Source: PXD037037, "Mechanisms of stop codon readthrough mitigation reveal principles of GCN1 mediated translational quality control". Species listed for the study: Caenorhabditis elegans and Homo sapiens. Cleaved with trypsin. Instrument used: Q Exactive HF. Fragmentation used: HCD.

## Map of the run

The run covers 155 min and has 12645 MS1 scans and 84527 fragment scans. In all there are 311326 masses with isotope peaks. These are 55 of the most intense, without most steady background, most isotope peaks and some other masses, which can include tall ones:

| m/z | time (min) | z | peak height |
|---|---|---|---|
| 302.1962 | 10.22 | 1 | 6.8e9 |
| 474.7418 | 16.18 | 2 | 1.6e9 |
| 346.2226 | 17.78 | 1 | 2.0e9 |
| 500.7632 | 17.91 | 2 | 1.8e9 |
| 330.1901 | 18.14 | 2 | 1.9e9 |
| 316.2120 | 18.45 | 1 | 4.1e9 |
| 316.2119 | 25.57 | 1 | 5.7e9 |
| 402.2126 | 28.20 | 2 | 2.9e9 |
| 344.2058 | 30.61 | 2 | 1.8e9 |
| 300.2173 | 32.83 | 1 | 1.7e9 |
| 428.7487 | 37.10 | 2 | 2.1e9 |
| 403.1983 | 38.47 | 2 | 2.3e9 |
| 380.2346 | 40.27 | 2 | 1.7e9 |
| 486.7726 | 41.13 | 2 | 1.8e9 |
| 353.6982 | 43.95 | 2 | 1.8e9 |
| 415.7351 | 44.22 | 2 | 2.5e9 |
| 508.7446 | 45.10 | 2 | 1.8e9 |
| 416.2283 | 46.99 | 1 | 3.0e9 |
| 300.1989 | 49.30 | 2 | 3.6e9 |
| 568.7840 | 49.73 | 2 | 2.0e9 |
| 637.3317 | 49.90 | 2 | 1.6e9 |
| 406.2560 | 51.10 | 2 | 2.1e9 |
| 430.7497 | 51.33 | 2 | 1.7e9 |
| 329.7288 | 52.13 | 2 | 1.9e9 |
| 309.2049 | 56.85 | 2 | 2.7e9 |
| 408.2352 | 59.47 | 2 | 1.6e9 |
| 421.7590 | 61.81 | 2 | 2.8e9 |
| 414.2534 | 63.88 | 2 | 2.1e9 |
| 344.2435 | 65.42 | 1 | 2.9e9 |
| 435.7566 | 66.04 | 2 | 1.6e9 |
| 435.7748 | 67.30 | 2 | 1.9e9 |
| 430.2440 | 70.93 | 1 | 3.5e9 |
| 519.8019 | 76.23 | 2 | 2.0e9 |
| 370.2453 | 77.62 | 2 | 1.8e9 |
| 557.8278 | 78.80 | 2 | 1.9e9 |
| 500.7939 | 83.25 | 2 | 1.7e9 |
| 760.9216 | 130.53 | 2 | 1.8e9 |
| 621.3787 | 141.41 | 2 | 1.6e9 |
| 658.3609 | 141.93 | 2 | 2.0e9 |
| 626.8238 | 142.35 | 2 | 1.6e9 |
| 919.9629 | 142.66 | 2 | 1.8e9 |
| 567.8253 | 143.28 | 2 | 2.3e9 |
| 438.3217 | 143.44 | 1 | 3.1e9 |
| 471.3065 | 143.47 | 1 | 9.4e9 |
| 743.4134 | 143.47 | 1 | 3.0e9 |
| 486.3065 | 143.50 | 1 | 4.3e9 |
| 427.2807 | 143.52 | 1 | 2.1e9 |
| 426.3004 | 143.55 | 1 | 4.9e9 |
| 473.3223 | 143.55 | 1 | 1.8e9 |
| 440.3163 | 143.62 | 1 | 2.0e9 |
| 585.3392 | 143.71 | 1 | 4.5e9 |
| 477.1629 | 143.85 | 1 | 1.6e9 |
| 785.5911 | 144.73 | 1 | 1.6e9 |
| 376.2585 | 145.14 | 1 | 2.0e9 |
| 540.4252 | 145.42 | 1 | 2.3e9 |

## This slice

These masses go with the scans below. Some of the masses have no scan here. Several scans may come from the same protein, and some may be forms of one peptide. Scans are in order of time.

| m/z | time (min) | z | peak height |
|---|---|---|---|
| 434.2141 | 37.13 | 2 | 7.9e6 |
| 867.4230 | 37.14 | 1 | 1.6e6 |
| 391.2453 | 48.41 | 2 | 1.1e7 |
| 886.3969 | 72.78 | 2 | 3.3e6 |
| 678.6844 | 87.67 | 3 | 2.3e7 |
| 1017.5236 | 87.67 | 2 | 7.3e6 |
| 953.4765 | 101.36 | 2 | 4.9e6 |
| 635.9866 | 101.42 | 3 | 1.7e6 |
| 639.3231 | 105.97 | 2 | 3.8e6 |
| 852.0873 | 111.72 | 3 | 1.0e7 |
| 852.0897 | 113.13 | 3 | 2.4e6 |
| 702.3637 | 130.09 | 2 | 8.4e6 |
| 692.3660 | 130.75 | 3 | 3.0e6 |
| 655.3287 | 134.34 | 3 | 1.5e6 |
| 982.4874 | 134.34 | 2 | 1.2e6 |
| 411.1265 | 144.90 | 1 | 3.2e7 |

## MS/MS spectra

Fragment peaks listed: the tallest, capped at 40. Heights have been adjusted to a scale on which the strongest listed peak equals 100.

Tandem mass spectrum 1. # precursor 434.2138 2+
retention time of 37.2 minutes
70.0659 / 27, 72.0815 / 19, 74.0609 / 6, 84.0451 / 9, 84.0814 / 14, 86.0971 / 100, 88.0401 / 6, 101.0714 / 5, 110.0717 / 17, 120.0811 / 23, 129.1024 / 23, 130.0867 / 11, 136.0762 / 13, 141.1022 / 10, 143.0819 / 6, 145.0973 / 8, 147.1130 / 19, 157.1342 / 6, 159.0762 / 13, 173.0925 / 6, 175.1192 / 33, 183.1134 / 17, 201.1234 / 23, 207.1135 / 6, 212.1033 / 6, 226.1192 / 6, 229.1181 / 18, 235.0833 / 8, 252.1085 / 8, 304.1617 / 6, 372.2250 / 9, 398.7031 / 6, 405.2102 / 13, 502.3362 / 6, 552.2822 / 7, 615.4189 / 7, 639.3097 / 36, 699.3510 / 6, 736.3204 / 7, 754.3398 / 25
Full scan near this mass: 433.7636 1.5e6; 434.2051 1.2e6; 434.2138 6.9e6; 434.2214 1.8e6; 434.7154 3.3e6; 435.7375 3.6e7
Labelled peaks:
175.12	y1+
304.16	y2+
405.21	y3+
552.28	y4+
639.31	y5+
754.34	y6+
229.12	b2+
736.32	y6-H2O+
201.12	a2+
74.06	immonium T
84.05	immonium E-H2O
86.10	immonium L/I
120.08	immonium F
Hits: {"LN(+0.98)SFTER": "99%"}

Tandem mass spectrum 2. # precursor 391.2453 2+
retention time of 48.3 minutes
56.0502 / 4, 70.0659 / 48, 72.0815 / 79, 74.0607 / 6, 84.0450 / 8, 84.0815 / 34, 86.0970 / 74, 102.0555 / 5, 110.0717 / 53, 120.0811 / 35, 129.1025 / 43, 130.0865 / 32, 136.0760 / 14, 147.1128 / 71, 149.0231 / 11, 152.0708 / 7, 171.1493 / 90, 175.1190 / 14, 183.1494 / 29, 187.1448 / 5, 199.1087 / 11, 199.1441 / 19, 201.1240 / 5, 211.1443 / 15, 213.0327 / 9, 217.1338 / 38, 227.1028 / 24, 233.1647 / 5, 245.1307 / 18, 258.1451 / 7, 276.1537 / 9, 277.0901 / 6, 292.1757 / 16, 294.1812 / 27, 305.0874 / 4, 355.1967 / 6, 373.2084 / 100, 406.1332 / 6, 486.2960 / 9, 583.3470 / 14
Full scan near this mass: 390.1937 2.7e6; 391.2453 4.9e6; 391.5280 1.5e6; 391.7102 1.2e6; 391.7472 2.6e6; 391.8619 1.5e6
Labelled peaks:
147.11	y1+
276.15	y2+
373.21	y3+
486.30	y4+
583.35	y5+
292.18	y5++
199.14	b2+
129.10	y1-H2O+
130.09	y1-NH3+
258.15	y2-H2O+
355.20	y3-H2O+
171.15	a2+
183.15	internal PL-CO
199.11	internal PE-CO
211.14	internal PL
227.10	internal PE
70.07	immonium P
72.08	immonium V
84.05	immonium E-H2O
84.08	immonium K-NH3
86.10	immonium L/I
102.06	immonium E
Hits: {"VVPLPEK": "85%"}

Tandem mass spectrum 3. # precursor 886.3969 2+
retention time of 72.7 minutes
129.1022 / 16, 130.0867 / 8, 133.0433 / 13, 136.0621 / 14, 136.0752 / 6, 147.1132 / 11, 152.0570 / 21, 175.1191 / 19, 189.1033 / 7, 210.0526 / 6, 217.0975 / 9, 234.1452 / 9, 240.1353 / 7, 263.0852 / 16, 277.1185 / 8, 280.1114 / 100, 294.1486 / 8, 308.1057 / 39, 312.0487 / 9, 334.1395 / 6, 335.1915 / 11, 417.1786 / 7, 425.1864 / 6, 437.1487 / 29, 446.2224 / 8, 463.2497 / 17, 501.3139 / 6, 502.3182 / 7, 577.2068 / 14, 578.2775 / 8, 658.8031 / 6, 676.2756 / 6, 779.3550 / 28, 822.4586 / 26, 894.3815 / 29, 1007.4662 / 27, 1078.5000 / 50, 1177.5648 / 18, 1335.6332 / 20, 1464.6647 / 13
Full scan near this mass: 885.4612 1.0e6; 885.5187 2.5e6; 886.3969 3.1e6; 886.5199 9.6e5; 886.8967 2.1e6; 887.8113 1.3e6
Labelled peaks:
147.11	y1+
234.15	y2+
335.19	y3+
463.25	y4+
578.28	y5+
779.36	y7+
894.38	y8+
1007.47	y9+
1078.50	y10+
1177.56	y11+
1335.63	y13+
1464.66	y14+
308.11	b2+
437.15	b3+
129.10	y1-H2O+
130.09	y1-NH3+
446.22	y4-NH3+
577.21	b5-H2O+
676.28	b6-H2O+
133.04	a1+
280.11	a2+
277.12	internal FE
334.14	internal FEG
Hits: {"C(+57.02)FEGTVALDSNDQTSK": "99%"}

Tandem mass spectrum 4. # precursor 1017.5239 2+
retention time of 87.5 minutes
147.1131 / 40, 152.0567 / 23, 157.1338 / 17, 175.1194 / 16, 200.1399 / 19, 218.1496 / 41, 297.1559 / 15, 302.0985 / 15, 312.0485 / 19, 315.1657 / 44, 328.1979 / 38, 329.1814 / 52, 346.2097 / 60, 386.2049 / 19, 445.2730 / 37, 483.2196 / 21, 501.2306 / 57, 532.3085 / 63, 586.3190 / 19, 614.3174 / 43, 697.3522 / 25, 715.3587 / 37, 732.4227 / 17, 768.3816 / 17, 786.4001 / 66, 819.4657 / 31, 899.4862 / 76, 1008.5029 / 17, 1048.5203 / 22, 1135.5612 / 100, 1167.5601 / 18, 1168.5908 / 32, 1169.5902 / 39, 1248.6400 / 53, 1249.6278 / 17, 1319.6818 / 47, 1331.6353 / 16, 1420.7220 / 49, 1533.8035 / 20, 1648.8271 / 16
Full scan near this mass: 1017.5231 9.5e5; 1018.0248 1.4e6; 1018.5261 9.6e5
Labelled peaks:
147.11	y1+
218.15	y2+
346.21	y3+
445.27	y4+
532.31	y5+
732.42	y7+
819.47	y8+
1048.52	y10+
1135.56	y11+
1248.64	y12+
1319.68	y13+
1420.72	y14+
1533.80	y15+
1648.83	y16+
200.14	b2+
315.17	b3+
386.20	b4+
501.23	b5+
614.32	b6+
715.36	b7+
786.40	b8+
899.49	b9+
328.20	y3-H2O+
329.18	y3-NH3+
297.16	b3-H2O+
483.22	b5-H2O+
697.35	b7-H2O+
768.38	b8-H2O+
586.32	a6+
1008.50	precursor-H2O++
302.10	internal DAD
Hits: {"KADADLTAISNDSSLSVQAK": "99%"}

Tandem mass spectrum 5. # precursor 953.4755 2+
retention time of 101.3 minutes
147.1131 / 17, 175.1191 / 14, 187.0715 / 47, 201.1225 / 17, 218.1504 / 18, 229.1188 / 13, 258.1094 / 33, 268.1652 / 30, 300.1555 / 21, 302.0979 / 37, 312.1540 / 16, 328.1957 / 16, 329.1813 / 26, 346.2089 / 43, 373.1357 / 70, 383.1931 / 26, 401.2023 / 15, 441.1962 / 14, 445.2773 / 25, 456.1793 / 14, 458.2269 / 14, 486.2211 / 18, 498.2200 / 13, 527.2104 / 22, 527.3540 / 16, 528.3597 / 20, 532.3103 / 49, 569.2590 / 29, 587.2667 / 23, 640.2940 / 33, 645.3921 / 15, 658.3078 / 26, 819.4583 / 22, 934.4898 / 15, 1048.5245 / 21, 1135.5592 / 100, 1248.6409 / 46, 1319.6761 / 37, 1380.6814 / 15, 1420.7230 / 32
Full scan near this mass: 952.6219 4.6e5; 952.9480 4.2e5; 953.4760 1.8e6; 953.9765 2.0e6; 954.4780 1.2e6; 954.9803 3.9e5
Compared with scan 4, the neutral mass is about 128.10 Da lighter. The peaks in common include scan 4's y4+, y5+, y8+, y10+, y11+, y12+, y13+ and y14+. Moved by the same mass: that scan's b3+ to 187.07 (b2+ here), b4+ to 258.11 (b3+ here), b5+ to 373.14 (b4+ here), b6+ to 486.22 (b5+ here), b7+ to 587.27 (b6+ here).
Labelled peaks:
147.11	y1+
218.15	y2+
346.21	y3+
445.28	y4+
532.31	y5+
645.39	y6+
819.46	y8+
934.49	y9+
1048.52	y10+
1135.56	y11+
1248.64	y12+
1319.68	y13+
1420.72	y14+
187.07	b2+
258.11	b3+
373.14	b4+
486.22	b5+
587.27	b6+
658.31	b7+
201.12	y2-NH3+
328.20	y3-H2O+
329.18	y3-NH3+
569.26	b6-H2O+
640.29	b7-H2O+
458.23	a5+
229.12	internal DL
300.16	internal ADL
302.10	internal DAD
401.20	internal ADLT
Hits: {"ADADLTAISNDSSLSVQAK": "99%"}

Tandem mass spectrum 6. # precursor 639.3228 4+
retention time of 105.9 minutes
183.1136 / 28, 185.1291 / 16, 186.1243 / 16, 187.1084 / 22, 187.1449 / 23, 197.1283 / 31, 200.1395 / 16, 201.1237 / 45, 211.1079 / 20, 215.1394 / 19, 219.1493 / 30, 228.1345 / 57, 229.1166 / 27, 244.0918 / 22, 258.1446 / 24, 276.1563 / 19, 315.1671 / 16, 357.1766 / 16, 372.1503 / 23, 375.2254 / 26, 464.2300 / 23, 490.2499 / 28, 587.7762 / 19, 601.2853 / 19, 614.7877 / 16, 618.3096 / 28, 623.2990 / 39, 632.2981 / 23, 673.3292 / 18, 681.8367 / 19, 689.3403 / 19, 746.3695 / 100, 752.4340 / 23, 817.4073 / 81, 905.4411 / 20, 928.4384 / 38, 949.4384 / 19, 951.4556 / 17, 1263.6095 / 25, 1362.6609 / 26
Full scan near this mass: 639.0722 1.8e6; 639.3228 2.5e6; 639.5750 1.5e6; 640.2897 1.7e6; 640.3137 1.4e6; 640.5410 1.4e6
Labelled peaks:
276.16	y2+
375.23	y3+
490.25	y4+
618.31	y5+
689.34	y6+
746.37	y7+
817.41	y8+
228.13	b2+
315.17	b3+
1263.61	b11+
632.30	b11++
1362.66	b12+
681.84	b12++
258.14	y2-H2O+
601.29	y5-NH3+
928.44	y9-NH3+
464.23	y9-H2O++
211.11	b2-NH3+
587.78	b10-H2O++
623.30	b11-H2O++
673.33	b12-NH3++
200.14	a2+
201.12	internal VE-CO
229.12	internal VE
244.09	internal DQ
372.15	internal GAQD
Hits: {"LNSFTERDQTAVFVQAGAQDVEK as its M+1 isotope": "99%"}

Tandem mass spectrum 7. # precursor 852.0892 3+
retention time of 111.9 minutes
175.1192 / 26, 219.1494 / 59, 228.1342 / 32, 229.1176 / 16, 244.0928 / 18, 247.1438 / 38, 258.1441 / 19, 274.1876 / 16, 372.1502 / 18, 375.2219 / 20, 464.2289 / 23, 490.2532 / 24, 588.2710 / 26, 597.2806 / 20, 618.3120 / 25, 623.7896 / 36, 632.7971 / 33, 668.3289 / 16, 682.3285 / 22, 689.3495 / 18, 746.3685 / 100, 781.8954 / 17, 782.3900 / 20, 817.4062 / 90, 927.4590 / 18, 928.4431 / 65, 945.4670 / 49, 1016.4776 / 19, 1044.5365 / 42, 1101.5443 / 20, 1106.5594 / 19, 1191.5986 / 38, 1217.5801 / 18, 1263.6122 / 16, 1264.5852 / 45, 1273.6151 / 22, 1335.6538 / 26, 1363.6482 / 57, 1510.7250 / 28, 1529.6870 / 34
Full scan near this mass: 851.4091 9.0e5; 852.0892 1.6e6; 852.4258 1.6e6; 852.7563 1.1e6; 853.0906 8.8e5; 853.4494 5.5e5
Labelled peaks:
375.22	y3+
490.25	y4+
618.31	y5+
689.35	y6+
746.37	y7+
817.41	y8+
945.47	y9+
1044.54	y10+
1191.60	y11+
229.12	b2+
597.28	b10++
1264.59	b11+
632.80	b11++
1363.65	b12+
682.33	b12++
1510.73	b13+
258.14	y2-H2O+
927.46	y9-H2O+
928.44	y9-NH3+
464.23	y9-H2O++
588.27	b10-H2O++
623.79	b11-H2O++
1335.65	a12+
219.15	internal VF-CO
228.13	internal VQ
244.09	internal DQ
247.14	internal VF
372.15	internal GAQD
Hits: {"LN(+0.98)SFTERDQTAVFVQAGAQDVEK": "80%", "LNSFTERDQ(+0.98)TAVFVQAGAQDVEK": "10%"}

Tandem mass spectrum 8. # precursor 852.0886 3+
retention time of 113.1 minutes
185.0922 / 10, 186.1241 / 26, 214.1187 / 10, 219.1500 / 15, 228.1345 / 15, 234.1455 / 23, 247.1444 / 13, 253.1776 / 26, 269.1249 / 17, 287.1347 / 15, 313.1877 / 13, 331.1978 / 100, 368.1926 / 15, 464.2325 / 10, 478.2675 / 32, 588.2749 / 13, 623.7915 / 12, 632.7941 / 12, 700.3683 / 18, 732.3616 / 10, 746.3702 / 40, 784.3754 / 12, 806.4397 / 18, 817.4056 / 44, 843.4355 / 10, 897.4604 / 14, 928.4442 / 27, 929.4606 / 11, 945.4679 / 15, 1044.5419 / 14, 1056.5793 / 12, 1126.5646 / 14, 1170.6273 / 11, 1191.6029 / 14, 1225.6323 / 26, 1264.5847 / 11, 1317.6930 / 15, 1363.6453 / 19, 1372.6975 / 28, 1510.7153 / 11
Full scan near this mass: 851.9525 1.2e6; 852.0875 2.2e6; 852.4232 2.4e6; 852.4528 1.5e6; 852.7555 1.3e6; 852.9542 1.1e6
Labelled peaks:
746.37	y7+
817.41	y8+
945.47	y9+
1044.54	y10+
1191.60	y11+
228.13	b2+
1264.58	b11+
632.79	b11++
1363.65	b12+
1510.72	b13+
928.44	y9-NH3+
464.23	y9-H2O++
588.27	b10-H2O++
623.79	b11-H2O++
Hits: {"LNSFTERDQ(+0.98)TAVFVQAGAQDVEK": "55%", "LNSFTER(+0.98)DQTAVFVQAGAQDVEK": "15%", "LN(+0.98)SFTERDQTAVFVQAGAQDVEK": "10%"}

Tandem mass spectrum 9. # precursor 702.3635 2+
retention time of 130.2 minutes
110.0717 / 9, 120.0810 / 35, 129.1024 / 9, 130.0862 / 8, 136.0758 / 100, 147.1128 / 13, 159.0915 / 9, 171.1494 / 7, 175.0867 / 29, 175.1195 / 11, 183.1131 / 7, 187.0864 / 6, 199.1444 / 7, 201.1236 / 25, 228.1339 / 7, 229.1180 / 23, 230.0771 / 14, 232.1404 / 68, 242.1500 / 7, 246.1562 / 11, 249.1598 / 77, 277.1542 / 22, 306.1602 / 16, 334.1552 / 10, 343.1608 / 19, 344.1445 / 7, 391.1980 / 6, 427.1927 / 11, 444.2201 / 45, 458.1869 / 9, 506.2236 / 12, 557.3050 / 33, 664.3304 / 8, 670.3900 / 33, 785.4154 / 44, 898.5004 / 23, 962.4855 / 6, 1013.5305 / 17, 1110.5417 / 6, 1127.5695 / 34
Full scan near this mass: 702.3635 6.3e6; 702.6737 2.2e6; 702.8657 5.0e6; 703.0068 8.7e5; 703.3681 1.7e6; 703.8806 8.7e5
Labelled peaks:
175.12	y1+
232.14	y2+
444.22	y4+
557.31	y5+
670.39	y6+
785.42	y7+
898.50	y8+
1013.53	y9+
1127.57	y10+
277.15	b2+
391.20	b3+
506.22	b4+
427.19	y4-NH3+
1110.54	y10-NH3+
249.16	a2+
201.12	internal DL-CO
228.13	internal LN
229.12	internal DL
230.08	internal ND
343.16	internal LND
344.14	internal DLD
458.19	internal NDLD
136.08	immonium Y
Hits: {"YLNDLDILPDGR": "99%"}

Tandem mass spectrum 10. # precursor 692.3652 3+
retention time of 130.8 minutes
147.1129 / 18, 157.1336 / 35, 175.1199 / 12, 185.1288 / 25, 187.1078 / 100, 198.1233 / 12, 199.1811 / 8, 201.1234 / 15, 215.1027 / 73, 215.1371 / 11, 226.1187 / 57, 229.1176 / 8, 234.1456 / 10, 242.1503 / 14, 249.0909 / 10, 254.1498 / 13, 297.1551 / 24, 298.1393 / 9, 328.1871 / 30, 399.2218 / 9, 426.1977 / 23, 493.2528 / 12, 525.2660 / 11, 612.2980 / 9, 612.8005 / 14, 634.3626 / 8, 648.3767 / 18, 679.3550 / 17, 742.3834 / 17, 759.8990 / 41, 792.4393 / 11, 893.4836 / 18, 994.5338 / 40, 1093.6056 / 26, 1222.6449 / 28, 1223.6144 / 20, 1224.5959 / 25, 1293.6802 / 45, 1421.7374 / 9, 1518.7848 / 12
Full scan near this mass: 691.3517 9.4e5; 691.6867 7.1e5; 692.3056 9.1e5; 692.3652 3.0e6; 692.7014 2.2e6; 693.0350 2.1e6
Labelled peaks:
175.12	y1+
493.25	y4+
679.36	y5+
792.44	y6+
893.48	y7+
994.53	y8+
1093.61	y9+
1222.64	y10+
1293.68	y11+
1421.74	y12+
1518.78	y13+
759.90	y13++
215.10	b2+
328.19	b3+
399.22	b4+
187.11	a2+
157.13	internal LA-CO
185.13	internal LA
198.12	internal PQ-CO
201.12	internal VT
215.14	internal TL
226.12	internal PQ
229.12	internal EV
297.16	internal APQ
426.20	internal PQAE
525.27	internal PQAEV
Hits: {"DVLASAPQAEVTTLK(+58.01)NGFR": "75%"}

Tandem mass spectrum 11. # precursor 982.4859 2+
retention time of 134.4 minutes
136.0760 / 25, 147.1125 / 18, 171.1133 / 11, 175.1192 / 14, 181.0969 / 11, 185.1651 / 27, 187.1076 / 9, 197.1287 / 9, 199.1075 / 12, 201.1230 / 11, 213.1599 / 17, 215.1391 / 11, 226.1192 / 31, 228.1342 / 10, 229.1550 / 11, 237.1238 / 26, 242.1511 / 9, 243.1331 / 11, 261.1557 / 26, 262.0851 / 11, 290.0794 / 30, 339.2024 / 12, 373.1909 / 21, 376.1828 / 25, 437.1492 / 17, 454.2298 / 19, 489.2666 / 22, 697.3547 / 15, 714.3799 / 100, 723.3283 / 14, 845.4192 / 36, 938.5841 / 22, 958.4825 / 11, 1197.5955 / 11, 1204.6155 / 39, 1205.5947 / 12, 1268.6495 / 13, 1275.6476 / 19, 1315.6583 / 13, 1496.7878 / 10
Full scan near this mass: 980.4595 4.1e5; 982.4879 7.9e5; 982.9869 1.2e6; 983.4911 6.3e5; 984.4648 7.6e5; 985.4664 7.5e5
Labelled peaks:
147.11	y1+
261.16	y2+
376.18	y3+
489.27	y4+
714.38	y6+
845.42	y7+
1315.66	y11+
213.16	b2+
373.19	b3+
697.35	y6-NH3+
1197.60	y10-NH3+
185.17	a2+
226.12	internal PQ
242.15	internal QI
262.09	internal C(+57.02)E-CO
290.08	internal C(+57.02)E
339.20	internal PQI
437.15	internal C(+57.02)EF
454.23	internal PQID
Hits: {"LVC(+57.02)EFTQQIMPQIDNK": "99%"}

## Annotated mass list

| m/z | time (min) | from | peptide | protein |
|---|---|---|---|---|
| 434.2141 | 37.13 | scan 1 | LN(+0.98)SFTER | ucr-1 |
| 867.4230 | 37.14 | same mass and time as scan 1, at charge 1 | LN(+0.98)SFTER | ucr-1 |
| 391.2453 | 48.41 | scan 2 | VVPLPEK | Strictosidine synthase conserved region domain-containing protein (Q22437) |
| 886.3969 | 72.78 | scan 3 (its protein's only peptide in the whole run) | C(+57.02)FEGTVALDSNDQTSK | Activin_recp domain-containing protein (Q7YZG3) (rests on one peptide) |
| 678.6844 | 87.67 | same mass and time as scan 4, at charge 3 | KADADLTAISNDSSLSVQAK | srlf-1 |
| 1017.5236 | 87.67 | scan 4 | KADADLTAISNDSSLSVQAK | srlf-1 |
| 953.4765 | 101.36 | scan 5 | ADADLTAISNDSSLSVQAK | srlf-1 |
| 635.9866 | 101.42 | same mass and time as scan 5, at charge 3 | ADADLTAISNDSSLSVQAK | srlf-1 |
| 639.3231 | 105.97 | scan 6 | LNSFTERDQTAVFVQAGAQDVEK as its M+1 isotope | ucr-1 |
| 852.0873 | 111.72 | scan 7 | LN(+0.98)SFTERDQTAVFVQAGAQDVEK (site uncertain) | ucr-1 |
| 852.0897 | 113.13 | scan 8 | LNSFTERDQ(+0.98)TAVFVQAGAQDVEK (uncertain) | ucr-1, if the peptide is right |
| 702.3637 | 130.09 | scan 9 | YLNDLDILPDGR | Strictosidine synthase conserved region domain-containing protein (Q22437) |
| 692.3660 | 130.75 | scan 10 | DVLASAPQAEVTTLK(+58.01)NGFR (uncertain) | ucr-1, if the peptide is right |
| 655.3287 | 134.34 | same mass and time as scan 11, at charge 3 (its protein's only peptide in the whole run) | LVC(+57.02)EFTQQIMPQIDNK | DOMON domain-containing protein (O18222) (rests on one peptide) |
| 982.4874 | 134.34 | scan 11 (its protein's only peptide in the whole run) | LVC(+57.02)EFTQQIMPQIDNK | DOMON domain-containing protein (O18222) (rests on one peptide) |
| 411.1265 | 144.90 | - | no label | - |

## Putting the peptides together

- Scans 1, 6 and 7: 2 peptides of Cytochrome b-c1 complex subunit 1, mitochondrial (ucr-1, P98080). These scans cover residues 110-132 of its 471 residues. Scans 8 and 10 may belong here too.
- Scans 2 and 9: 2 peptides of Strictosidine synthase conserved region domain-containing protein (CELE_T12G3.4, Q22437). These scans cover residues 21-27 and 222-233 of its 447 residues.
- Scans 4 and 5: 2 peptides of SXP/RAL-2 family protein Ani s 5-like cation-binding domain-containing protein (srlf-1, Q17698). These scans cover residues 107-126 of its 151 residues.